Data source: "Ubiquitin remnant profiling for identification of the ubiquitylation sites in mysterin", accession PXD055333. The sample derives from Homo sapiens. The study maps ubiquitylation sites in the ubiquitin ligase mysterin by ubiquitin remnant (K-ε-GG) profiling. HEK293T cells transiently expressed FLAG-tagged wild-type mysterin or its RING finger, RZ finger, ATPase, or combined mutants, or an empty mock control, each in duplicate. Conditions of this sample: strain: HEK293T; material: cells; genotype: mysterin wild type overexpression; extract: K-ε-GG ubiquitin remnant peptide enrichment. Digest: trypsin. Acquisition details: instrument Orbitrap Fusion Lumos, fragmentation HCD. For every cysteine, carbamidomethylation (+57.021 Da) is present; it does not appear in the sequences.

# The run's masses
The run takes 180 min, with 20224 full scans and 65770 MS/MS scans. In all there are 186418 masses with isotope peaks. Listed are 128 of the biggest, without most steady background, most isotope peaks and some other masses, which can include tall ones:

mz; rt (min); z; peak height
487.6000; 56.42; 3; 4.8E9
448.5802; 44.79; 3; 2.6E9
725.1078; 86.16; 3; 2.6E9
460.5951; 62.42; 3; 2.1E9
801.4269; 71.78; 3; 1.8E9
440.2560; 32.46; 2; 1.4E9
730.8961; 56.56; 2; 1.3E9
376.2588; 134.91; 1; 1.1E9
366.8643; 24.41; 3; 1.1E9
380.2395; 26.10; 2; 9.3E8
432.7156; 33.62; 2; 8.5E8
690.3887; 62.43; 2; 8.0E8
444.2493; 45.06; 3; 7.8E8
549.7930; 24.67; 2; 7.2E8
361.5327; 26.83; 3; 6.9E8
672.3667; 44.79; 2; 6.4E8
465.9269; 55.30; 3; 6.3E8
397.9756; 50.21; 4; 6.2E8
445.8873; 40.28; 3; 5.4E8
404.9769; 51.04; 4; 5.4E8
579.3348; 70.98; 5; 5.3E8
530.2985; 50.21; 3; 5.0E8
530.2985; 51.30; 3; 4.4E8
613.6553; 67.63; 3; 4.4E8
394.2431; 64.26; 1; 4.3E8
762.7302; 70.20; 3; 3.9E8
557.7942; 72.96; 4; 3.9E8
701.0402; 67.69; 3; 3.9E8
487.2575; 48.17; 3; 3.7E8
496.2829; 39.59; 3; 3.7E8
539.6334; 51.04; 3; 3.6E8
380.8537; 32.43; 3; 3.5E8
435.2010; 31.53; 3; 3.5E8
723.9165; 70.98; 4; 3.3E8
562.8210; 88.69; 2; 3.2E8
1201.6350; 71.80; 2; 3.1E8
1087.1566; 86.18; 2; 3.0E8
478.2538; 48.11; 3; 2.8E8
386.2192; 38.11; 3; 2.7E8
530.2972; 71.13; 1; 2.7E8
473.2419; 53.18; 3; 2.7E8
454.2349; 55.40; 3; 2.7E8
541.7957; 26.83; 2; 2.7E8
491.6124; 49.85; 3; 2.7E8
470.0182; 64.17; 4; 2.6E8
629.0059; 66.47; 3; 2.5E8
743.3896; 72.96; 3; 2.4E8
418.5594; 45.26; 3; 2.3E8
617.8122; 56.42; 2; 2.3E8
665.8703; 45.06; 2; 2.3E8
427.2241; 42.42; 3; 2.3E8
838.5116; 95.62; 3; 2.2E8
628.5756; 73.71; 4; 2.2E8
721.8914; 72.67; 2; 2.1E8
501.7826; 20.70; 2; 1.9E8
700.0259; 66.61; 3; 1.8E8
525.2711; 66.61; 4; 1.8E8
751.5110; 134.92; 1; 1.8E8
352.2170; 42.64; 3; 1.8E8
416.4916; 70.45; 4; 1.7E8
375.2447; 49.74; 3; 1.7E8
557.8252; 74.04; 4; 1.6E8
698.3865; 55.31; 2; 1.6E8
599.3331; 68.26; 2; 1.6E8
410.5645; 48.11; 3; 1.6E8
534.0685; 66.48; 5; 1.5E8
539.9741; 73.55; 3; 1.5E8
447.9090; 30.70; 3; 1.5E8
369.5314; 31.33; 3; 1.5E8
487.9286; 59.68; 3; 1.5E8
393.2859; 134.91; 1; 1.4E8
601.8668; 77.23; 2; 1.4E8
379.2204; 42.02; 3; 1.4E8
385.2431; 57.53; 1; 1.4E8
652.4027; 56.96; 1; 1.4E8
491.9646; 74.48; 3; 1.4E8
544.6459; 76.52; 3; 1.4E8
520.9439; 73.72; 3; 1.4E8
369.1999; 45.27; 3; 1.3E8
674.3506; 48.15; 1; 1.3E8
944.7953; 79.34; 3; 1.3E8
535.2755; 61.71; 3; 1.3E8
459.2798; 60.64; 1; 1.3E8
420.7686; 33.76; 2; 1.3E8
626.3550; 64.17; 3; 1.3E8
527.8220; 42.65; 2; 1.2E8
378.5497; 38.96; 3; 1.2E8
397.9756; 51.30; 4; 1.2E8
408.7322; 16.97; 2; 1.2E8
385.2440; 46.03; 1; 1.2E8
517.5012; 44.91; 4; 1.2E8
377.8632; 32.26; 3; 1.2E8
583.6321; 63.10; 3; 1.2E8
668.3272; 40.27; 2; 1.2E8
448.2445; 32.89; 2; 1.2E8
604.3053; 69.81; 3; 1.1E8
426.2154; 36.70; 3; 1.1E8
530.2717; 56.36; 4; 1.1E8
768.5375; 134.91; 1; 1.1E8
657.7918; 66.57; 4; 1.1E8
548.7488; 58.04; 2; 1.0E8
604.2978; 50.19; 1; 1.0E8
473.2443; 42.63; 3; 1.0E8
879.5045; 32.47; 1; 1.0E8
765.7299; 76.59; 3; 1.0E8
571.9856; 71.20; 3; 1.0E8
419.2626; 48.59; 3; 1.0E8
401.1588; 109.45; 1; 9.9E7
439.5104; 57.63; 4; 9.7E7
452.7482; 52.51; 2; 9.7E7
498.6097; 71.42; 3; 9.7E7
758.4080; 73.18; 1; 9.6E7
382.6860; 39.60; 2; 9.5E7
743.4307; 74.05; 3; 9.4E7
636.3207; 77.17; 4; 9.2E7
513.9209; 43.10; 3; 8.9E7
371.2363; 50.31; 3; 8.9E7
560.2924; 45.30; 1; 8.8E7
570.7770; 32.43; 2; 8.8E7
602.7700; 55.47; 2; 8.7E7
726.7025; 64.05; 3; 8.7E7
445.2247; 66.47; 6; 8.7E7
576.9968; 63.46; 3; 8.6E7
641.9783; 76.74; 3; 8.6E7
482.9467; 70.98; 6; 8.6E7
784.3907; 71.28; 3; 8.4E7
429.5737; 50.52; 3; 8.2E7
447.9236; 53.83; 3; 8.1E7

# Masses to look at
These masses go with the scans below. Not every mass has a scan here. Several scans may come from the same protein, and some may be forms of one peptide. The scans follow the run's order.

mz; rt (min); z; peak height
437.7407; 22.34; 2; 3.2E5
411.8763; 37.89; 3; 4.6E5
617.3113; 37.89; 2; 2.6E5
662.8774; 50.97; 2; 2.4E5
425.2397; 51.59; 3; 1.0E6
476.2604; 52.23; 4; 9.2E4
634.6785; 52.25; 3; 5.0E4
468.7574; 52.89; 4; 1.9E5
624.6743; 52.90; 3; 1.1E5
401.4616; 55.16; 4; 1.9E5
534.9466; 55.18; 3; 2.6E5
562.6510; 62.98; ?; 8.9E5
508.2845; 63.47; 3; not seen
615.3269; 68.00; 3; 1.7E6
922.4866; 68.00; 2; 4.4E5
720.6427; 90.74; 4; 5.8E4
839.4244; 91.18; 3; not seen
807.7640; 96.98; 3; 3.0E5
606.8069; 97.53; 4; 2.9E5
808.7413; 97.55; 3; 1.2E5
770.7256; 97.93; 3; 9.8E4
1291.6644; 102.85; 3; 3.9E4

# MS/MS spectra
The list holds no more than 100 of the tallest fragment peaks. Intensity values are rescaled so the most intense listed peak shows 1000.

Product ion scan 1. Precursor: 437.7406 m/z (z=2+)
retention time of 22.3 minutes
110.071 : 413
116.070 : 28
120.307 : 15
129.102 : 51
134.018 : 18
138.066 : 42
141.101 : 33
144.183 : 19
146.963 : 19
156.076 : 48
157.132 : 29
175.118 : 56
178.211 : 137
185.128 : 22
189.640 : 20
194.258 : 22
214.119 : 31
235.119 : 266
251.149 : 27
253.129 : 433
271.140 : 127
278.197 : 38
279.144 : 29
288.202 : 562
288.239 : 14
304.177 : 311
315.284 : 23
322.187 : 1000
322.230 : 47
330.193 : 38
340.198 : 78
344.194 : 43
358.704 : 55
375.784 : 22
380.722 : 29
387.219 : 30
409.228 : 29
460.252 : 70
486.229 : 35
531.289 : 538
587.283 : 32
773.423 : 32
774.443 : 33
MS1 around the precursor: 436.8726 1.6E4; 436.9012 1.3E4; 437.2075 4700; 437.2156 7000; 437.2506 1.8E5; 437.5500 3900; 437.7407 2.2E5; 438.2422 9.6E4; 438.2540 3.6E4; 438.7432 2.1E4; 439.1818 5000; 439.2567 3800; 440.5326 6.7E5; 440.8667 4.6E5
Assignment: TK[GG]AGDLR
Reliability: almost certain, 98%
Source protein: X-ray repair cross-complementing protein 6 (XRCC6, P12956)
Peak labels:
m/z 175.118: y1
m/z 288.202: y2
m/z 344.194: b2
m/z 387.219: y6^2
m/z 460.252: y4
m/z 486.229: K[GG]AGD internal
m/z 531.289: y5
m/z 587.283: b5
m/z 773.423: y6

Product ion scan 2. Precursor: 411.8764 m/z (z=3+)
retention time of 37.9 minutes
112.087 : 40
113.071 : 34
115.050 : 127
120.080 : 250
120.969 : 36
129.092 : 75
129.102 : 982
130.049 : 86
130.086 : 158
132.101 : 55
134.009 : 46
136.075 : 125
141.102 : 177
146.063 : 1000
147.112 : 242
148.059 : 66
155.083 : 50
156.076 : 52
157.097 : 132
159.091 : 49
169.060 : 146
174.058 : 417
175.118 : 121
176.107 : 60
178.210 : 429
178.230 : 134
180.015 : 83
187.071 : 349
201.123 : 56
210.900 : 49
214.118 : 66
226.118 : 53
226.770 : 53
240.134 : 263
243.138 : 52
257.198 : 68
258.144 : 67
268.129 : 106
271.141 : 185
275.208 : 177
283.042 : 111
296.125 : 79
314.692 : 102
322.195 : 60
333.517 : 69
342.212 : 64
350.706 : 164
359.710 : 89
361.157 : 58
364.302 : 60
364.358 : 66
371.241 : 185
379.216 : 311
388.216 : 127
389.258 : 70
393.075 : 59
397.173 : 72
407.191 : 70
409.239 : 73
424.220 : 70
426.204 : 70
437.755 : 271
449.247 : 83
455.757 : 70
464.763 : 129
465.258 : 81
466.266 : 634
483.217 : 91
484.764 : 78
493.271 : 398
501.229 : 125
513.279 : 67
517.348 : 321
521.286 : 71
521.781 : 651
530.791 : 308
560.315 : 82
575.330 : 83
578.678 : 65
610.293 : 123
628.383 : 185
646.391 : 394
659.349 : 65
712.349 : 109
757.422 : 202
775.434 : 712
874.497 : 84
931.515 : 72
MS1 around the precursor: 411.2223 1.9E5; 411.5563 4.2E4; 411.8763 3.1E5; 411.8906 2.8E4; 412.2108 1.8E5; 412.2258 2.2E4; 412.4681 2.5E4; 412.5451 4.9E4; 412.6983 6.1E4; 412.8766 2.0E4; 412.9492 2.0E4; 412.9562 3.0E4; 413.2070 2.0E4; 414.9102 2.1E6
Assignment: [Acetyl]-MEGVEEK[GG]KK
Reliability: highly likely, 85%
Other possibilities: [Acetyl]-MEGVEEKK[GG]K (less likely, 15%)
Source protein: Large ribosomal subunit protein uL30 (RPL7, P18124)
Peak labels under the best match:
m/z 129.102: y1-H2O
m/z 130.086: y1-NH3
m/z 146.063: a1
m/z 147.112: y1
m/z 157.097: GV internal
m/z 169.060: EG-H2O internal
m/z 174.058: b1
m/z 187.071: EG internal
m/z 257.198: y2-H2O
m/z 275.208: y2
m/z 314.692: y4-H2O^2
m/z 371.241: K[GG]K internal
m/z 379.216: y5-H2O^2
m/z 388.216: y5^2
m/z 437.755: y6^2
m/z 466.266: y7^2
m/z 501.229: EEK[GG] internal
m/z 517.348: y3
m/z 521.781: y8-H2O^2
m/z 530.791: y8^2
m/z 628.383: y4-H2O
m/z 646.391: y4
m/z 757.422: y5-H2O
m/z 775.434: y5
m/z 874.497: y6
m/z 931.515: y7

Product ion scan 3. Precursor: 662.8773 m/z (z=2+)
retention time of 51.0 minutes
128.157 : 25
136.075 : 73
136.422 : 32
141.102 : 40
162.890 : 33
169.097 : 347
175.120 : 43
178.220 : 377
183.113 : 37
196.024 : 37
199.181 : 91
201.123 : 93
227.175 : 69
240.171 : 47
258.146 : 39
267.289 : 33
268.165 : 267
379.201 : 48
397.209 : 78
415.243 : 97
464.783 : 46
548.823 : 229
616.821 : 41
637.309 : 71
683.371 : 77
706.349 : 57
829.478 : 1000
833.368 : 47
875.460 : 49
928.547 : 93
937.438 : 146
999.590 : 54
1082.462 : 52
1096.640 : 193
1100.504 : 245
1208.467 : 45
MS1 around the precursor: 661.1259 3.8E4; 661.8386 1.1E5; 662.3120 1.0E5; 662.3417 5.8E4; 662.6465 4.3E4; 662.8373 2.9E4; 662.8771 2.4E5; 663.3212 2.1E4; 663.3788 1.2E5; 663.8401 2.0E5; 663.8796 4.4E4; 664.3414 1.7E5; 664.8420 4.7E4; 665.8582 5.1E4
Assignment: EVPAVPETLK[GG]K
Reliability: about even, 60%
Other possibilities: EVPAVPETLKK[GG] (less likely, 30%)
Source protein: Large ribosomal subunit protein uL30 (RPL7, P18124)
Peak labels under the best match:
m/z 141.102: PA-CO internal
m/z 169.097: PA internal
m/z 201.123: a2
m/z 268.165: VPA internal
m/z 379.201: b4-H2O
m/z 397.209: b4
m/z 415.243: y6^2
m/z 464.783: y7^2
m/z 548.823: y9^2
m/z 683.371: PETLK[GG] internal
m/z 829.478: y6
m/z 928.547: y7
m/z 999.590: y8
m/z 1096.640: y9

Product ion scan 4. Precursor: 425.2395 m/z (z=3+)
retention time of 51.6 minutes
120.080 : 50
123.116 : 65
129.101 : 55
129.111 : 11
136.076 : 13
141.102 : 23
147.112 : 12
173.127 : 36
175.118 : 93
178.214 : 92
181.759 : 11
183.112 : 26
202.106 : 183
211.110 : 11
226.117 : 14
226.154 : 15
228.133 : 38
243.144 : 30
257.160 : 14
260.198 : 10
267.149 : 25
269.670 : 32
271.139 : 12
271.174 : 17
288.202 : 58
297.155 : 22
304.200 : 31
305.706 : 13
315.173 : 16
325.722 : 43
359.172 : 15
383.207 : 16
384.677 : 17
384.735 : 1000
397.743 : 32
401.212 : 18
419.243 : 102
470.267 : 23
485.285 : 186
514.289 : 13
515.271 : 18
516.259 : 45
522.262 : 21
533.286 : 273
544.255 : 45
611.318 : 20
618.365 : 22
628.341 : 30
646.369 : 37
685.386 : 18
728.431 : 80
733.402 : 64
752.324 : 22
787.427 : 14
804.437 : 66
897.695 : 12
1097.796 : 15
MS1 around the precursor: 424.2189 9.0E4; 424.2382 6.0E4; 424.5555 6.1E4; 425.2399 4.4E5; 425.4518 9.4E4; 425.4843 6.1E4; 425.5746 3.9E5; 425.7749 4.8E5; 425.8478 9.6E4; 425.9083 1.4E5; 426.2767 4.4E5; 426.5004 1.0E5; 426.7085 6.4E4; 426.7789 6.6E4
Assignment: LNK[GG]ASINMLR
Reliability: almost certain, 99%
Source protein: Large ribosomal subunit protein uL30 (RPL7, P18124)
Peak labels:
m/z 175.118: y1
m/z 211.110: b2-NH3
m/z 228.133: b2
m/z 267.149: y4^2
m/z 271.174: y2-NH3
m/z 288.202: y2
m/z 315.173: y5-NH3^2
m/z 359.172: INM internal
m/z 401.212: K[GG]AS internal
m/z 419.243: y3
m/z 470.267: b3
m/z 516.259: y4-NH3
m/z 533.286: y4
m/z 611.318: b5-NH3
m/z 628.341: b5
m/z 646.369: y5
m/z 733.402: y6
m/z 804.437: y7

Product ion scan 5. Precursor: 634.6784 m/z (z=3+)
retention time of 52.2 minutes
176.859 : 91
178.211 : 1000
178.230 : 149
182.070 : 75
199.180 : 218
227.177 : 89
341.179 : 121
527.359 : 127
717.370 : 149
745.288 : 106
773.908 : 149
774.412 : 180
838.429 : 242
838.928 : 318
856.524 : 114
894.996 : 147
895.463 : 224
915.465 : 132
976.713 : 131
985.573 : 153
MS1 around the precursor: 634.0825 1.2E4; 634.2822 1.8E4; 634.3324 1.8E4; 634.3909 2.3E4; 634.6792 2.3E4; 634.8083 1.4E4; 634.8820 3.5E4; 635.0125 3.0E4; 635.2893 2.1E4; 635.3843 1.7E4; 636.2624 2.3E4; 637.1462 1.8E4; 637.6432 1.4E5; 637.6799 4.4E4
Assignment: ILELDQFKGQQGQK[GG]R
Reliability: highly likely, 85%
Other possibilities: ILELDQFK[GG]GQQGQKR (less likely, 5%)
Source protein: X-ray repair cross-complementing protein 6 (XRCC6, P12956)
Peak labels under the best match:
m/z 199.180: a2
m/z 227.177: b2
m/z 717.370: y11^2
m/z 773.908: y12^2
m/z 774.412: y12^2+i
m/z 838.429: y13^2
m/z 838.928: y13^2+i
m/z 915.465: y7

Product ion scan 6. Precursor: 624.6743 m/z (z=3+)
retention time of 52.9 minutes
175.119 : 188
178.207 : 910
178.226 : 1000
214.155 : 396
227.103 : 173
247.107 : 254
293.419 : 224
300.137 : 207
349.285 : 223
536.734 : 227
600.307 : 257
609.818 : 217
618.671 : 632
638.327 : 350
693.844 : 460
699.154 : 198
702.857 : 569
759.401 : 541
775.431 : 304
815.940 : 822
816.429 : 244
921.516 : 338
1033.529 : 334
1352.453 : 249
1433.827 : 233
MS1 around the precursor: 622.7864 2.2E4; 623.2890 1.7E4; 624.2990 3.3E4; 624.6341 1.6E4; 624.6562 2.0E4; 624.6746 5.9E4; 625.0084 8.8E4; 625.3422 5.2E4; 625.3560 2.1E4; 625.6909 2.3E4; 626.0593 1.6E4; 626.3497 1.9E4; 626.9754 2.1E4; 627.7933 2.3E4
Assignment: QIILEK[GG]EETEELKR
Reliability: almost certain, 99%
Source protein: X-ray repair cross-complementing protein 6 (XRCC6, P12956)
Peak labels:
m/z 175.119: y1
m/z 214.155: a2
m/z 618.671: p-H2O^3
m/z 638.327: y9^2
m/z 693.844: y10-H2O^2
m/z 702.857: y10^2
m/z 759.401: y11^2
m/z 775.431: y6
m/z 815.940: y12^2
m/z 1033.529: y8

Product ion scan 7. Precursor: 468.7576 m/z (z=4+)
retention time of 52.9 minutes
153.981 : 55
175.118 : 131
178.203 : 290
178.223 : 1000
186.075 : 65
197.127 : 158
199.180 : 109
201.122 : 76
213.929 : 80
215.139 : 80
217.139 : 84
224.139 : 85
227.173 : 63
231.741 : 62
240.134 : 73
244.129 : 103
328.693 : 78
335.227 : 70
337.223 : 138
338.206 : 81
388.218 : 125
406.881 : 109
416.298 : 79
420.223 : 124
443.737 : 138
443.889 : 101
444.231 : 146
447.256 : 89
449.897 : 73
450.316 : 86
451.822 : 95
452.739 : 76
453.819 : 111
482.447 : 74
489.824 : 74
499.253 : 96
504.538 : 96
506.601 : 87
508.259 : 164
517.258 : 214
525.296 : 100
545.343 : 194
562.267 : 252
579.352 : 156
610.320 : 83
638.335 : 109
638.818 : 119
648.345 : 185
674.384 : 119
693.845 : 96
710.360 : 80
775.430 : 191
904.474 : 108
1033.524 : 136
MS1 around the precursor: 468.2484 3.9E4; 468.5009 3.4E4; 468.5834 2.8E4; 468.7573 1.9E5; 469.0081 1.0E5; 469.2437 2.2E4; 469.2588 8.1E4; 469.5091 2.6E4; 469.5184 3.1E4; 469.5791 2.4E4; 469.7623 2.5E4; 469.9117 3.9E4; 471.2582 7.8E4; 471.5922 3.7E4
The same neutral mass as scan 6, in a different charge state and at about the same time. Recurring here: that scan's y1, y6, y8 and y9^2.
Assignment: QIILEK[GG]EETEELKR
Reliability: almost certain, 99%
Source protein: X-ray repair cross-complementing protein 6 (XRCC6, P12956)
Peak labels:
m/z 175.118: y1
m/z 224.139: b2-H2O
m/z 328.693: y5-H2O^2
m/z 337.223: b3-H2O
m/z 338.206: b3-NH3
m/z 388.218: y6^2
m/z 416.298: y3
m/z 443.737: y7-H2O^2
m/z 444.231: y7-NH3^2
m/z 450.316: b4-H2O
m/z 452.739: y7^2
m/z 506.601: y11^3
m/z 508.259: y8-H2O^2
m/z 517.258: y8^2
m/z 545.343: y4
m/z 579.352: b5-H2O
m/z 638.335: y9^2
m/z 674.384: y5
m/z 693.845: y10-H2O^2
m/z 775.430: y6
m/z 904.474: y7
m/z 1033.524: y8

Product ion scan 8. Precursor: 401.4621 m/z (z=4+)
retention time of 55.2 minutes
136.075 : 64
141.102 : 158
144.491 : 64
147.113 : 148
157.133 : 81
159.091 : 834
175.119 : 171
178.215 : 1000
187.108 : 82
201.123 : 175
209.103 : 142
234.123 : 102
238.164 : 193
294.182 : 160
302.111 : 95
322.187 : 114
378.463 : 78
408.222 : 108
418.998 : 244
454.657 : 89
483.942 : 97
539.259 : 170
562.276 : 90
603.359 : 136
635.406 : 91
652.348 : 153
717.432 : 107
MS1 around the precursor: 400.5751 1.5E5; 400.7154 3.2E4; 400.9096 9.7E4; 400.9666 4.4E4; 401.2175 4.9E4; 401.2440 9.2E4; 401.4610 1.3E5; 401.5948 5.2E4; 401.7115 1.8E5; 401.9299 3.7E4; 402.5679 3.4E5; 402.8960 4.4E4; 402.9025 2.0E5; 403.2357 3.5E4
Assignment: LAHLNK[GG]CLMNFK
Reliability: almost certain, 99%
Source protein: Pseudouridylate synthase 7 homolog (PUS7, Q96PZ0)
Peak labels:
m/z 147.113: y1
m/z 157.133: a2
m/z 294.182: y2
m/z 322.187: b3
m/z 408.222: y3
m/z 539.259: y4
m/z 652.348: y5

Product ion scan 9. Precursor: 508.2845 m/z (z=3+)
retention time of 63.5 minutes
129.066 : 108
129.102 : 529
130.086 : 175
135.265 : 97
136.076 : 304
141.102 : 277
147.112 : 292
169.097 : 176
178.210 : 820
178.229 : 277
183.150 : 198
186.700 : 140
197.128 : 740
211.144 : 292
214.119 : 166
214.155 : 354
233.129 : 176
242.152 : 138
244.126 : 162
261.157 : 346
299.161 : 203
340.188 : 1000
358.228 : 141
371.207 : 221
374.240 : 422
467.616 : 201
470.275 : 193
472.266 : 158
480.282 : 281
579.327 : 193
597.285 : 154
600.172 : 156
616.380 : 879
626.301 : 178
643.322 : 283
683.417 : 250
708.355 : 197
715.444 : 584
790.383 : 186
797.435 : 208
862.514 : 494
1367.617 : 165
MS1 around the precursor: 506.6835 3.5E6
Assignment: QIFNGTFVK[GG]LNK
Reliability: almost certain, 99%
Source protein: Large ribosomal subunit protein uL30 (RPL7, P18124)
Peak labels:
m/z 129.102: y1-H2O
m/z 130.086: y1-NH3
m/z 147.112: y1
m/z 214.155: a2
m/z 242.152: b2
m/z 244.126: y2-NH3
m/z 261.157: y2
m/z 358.228: y5^2
m/z 371.207: b3-H2O
m/z 374.240: y3
m/z 470.275: K[GG]LN internal
m/z 616.380: y4
m/z 643.322: b6-H2O
m/z 715.444: y5
m/z 790.383: b7-H2O
m/z 862.514: y6

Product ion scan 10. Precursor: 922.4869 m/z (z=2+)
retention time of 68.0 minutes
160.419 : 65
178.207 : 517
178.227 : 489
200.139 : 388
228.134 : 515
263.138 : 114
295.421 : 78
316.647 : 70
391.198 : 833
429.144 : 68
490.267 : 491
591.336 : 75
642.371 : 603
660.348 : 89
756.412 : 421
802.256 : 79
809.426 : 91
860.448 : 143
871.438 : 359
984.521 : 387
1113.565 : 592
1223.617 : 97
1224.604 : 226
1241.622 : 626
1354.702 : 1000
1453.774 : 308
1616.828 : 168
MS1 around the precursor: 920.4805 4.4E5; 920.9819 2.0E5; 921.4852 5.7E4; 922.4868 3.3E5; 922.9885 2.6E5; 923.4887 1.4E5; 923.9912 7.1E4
Assignment: NIYVLQELDNPGAK[GG]R
Reliability: almost certain, 99%
Source protein: X-ray repair cross-complementing protein 6 (XRCC6, P12956)
Peak labels:
m/z 200.139: a2
m/z 228.134: b2
m/z 263.138: YV internal
m/z 391.198: b3
m/z 490.267: b4
m/z 642.371: y5
m/z 756.412: y6
m/z 860.448: b7
m/z 871.438: y7
m/z 984.521: y8
m/z 1113.565: y9
m/z 1223.617: y10-H2O
m/z 1224.604: y10-NH3
m/z 1241.622: y10
m/z 1354.702: y11
m/z 1453.774: y12
m/z 1616.828: y13

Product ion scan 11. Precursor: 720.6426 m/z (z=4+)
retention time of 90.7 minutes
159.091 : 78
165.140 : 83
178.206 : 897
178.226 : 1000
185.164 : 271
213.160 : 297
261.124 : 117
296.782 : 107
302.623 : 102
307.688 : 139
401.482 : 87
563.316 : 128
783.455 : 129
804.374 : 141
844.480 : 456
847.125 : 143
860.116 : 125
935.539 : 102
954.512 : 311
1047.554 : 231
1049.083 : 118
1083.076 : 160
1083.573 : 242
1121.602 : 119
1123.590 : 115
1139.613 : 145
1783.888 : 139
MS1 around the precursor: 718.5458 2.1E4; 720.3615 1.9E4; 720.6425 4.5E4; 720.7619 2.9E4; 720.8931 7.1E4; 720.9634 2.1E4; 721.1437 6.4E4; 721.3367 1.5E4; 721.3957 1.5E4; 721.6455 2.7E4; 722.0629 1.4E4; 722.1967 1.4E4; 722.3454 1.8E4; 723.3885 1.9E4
Assignment: IVEPYIAWGYPNLK[GG]SVNELIYKR
Reliability: about even, 50%
Other possibilities: IVEPYIAWGYPNLKSVNELIYK[GG]R (about even, 40%)
Source protein: Large ribosomal subunit protein uL30 (RPL7, P18124)
Peak labels under the best match:
m/z 159.091: immonium W
m/z 185.164: a2
m/z 213.160: b2
m/z 563.316: y13^3
m/z 844.480: y13^2
m/z 935.539: y7
m/z 954.512: y15^2
m/z 1047.554: y16^2
m/z 1083.076: y17^2
m/z 1083.573: y17^2+i
m/z 1139.613: y18^2

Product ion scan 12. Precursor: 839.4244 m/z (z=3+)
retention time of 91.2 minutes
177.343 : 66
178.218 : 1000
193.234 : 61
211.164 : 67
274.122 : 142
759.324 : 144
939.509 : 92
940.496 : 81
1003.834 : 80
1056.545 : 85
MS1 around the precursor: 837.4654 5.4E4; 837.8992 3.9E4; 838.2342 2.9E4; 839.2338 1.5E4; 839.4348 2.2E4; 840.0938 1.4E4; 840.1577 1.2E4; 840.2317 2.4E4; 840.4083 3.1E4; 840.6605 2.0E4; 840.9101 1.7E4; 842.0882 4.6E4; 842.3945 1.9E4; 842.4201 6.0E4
Assignment: ICMPLTVDEYK[GG]IGQLYMISK
Reliability: about even, 50%
Other possibilities: ICMPLTVDEYKIGQLYMISK[GG] (less likely, 10%); another sequence or form (about even, 40%)
Source protein: Cytoplasmic phosphatidylinositol transfer protein 1 (PITPNC1, Q9UKF7), if the peptide is right
Peak labels under the best match:
m/z 274.122: b2
m/z 939.509: y8
m/z 1056.545: y17^2

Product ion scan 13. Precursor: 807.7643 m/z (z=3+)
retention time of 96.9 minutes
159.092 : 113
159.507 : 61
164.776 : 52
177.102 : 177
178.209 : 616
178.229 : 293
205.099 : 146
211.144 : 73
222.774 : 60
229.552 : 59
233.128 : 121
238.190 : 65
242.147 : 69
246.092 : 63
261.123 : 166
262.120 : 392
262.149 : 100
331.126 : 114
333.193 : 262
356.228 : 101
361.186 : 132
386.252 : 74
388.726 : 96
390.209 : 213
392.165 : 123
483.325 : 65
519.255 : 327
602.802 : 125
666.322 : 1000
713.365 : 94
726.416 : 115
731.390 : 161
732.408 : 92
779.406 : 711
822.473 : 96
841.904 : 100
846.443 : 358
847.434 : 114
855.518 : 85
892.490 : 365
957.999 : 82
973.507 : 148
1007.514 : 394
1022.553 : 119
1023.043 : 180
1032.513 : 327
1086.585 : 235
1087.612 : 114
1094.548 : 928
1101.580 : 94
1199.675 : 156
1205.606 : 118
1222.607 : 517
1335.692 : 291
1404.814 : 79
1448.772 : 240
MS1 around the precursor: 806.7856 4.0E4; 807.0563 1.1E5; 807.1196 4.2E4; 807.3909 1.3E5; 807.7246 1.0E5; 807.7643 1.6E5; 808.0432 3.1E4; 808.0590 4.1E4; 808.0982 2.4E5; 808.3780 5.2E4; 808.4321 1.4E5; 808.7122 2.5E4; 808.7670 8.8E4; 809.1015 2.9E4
Assignment: GFGVQELK[GG]ILQSDLLFEQSR
Reliability: almost certain, 99%
Source protein: tRNA-specific adenosine deaminase 1 (ADAT1, Q9BUB4)
Peak labels:
m/z 177.102: a2
m/z 205.099: b2
m/z 242.147: LQ internal
m/z 262.120: b3
m/z 262.149: y2
m/z 331.126: QSD internal
m/z 333.193: a4
m/z 356.228: LK[GG] internal
m/z 361.186: b4
m/z 390.209: y3
m/z 519.255: y4
m/z 602.802: y10-H2O^2
m/z 666.322: y5
m/z 713.365: b7-H2O
m/z 779.406: y6
m/z 892.490: y7
m/z 973.507: b8
m/z 1007.514: y8
m/z 1022.553: y16-NH3^2
m/z 1086.585: b9
m/z 1094.548: y9
m/z 1199.675: b10
m/z 1222.607: y10
m/z 1335.692: y11
m/z 1448.772: y12

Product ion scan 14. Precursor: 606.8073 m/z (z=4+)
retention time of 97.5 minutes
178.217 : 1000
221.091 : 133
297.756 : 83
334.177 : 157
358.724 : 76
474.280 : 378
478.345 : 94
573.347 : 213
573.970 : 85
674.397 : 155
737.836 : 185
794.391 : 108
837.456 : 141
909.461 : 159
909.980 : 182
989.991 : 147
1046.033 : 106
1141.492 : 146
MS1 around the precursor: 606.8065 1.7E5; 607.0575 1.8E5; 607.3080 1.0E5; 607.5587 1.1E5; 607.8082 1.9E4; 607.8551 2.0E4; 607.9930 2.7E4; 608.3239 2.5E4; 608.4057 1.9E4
Assignment: YGIICMEDLIHEIYTVGK[GG]R
Reliability: highly likely, 90%
Source protein: Large ribosomal subunit protein uL30 (RPL7, P18124)
Peak labels:
m/z 221.091: b2
m/z 334.177: b3
m/z 474.280: y3
m/z 573.347: y4
m/z 674.397: y5
m/z 737.836: b12^2
m/z 794.391: b13^2
m/z 837.456: y6
m/z 909.461: y14^2
m/z 1046.033: y16^2

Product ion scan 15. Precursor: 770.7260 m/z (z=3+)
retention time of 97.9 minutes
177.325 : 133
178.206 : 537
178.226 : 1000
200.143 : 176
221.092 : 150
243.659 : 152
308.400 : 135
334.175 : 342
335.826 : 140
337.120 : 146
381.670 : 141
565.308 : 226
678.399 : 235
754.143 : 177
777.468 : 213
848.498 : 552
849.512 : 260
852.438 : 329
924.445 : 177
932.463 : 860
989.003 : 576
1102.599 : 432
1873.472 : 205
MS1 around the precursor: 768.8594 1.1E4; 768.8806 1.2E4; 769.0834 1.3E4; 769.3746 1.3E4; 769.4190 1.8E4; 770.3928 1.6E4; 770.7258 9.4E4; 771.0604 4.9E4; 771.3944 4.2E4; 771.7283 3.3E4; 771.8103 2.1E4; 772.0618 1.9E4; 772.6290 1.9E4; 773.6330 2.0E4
Compared with scan 14, the neutral mass is about 114.04 Da lighter. Shared peaks include that scan's b2 and b3. Shifted by that mass, divided by the ion's charge: that scan's y14^2 to 852.438, y16^2 to 989.003.
Assignment: YGIICMEDLIHEIYTVGKR
Reliability: highly likely, 90%
Source protein: Large ribosomal subunit protein uL30 (RPL7, P18124)
Peak labels:
m/z 221.092: b2
m/z 334.175: b3
m/z 852.438: y14^2
m/z 932.463: y15^2
m/z 989.003: y16^2
m/z 1102.599: y9

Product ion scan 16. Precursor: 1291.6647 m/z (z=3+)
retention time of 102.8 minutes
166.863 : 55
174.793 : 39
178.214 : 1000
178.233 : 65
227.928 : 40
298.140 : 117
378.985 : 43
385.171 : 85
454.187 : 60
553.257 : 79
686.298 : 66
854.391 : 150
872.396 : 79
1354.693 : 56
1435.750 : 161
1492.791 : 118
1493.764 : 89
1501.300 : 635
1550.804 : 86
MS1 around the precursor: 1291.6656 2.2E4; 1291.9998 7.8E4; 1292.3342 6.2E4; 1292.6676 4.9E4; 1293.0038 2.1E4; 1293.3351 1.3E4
Assignment: TAEPAESSVPPVTSIGIDNLGLK[GG]LEENLQETHSAVL
Reliability: about even, 60%
Other possibilities: another sequence or form (about even, 40%)
Source protein: Solute carrier family 35 member F2 (SLC35F2, Q8IXU6), if the peptide is right
Peak labels:
m/z 298.140: AEP internal
m/z 385.171: PAES internal
m/z 686.298: b7
m/z 854.391: b9-H2O
m/z 872.396: b9
m/z 1354.693: y24^2
m/z 1492.791: y27-NH3^2
m/z 1501.300: y27^2
m/z 1550.804: y28^2

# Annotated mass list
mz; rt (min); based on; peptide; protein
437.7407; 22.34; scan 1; TK[GG]AGDLR; XRCC6
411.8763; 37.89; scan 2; [Acetyl]-MEGVEEK[GG]KK (site uncertain); RPL7
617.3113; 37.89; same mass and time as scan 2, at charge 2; [Acetyl]-MEGVEEK[GG]KK (site uncertain); RPL7
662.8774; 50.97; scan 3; EVPAVPETLK[GG]K (site uncertain); RPL7
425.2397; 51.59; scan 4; LNK[GG]ASINMLR; RPL7
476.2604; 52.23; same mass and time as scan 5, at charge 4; ILELDQFKGQQGQK[GG]R (site uncertain); XRCC6
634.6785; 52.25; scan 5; ILELDQFKGQQGQK[GG]R (site uncertain); XRCC6
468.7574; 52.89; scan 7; QIILEK[GG]EETEELKR; XRCC6
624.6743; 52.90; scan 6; QIILEK[GG]EETEELKR; XRCC6
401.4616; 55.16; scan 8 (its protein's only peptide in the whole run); LAHLNK[GG]CLMNFK; PUS7 (rests on one peptide)
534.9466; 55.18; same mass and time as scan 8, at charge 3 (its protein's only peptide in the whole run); LAHLNK[GG]CLMNFK; PUS7 (rests on one peptide)
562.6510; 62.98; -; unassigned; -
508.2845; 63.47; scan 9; QIFNGTFVK[GG]LNK; RPL7
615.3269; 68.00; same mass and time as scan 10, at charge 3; NIYVLQELDNPGAK[GG]R; XRCC6
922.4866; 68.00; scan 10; NIYVLQELDNPGAK[GG]R; XRCC6
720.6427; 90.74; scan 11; IVEPYIAWGYPNLK[GG]SVNELIYKR (site uncertain); RPL7
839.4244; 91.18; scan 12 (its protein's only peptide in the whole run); ICMPLTVDEYK[GG]IGQLYMISK (only a guess); PITPNC1, if the peptide is right (rests on one peptide)
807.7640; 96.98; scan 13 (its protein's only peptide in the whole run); GFGVQELK[GG]ILQSDLLFEQSR; ADAT1 (rests on one peptide)
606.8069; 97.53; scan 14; YGIICMEDLIHEIYTVGK[GG]R; RPL7
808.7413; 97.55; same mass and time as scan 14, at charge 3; YGIICMEDLIHEIYTVGK[GG]R; RPL7
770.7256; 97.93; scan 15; YGIICMEDLIHEIYTVGKR; RPL7
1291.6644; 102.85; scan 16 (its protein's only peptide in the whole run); TAEPAESSVPPVTSIGIDNLGLK[GG]LEENLQETHSAVL (uncertain); SLC35F2, if the peptide is right (rests on one peptide)

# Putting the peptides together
- Scans 1, 5, 6, 7 and 10: 4 peptides of X-ray repair cross-complementing protein 6 (XRCC6, P12956). These scans cover residues 101-130, 188-194 and 326-339 of its 609 residues.
- Scans 2, 3, 4, 9, 11, 14 and 15: 6 peptides of Large ribosomal subunit protein uL30 (RPL7, P18124). These scans cover residues 1-20, 116-157 and 182-200 of its 248 residues.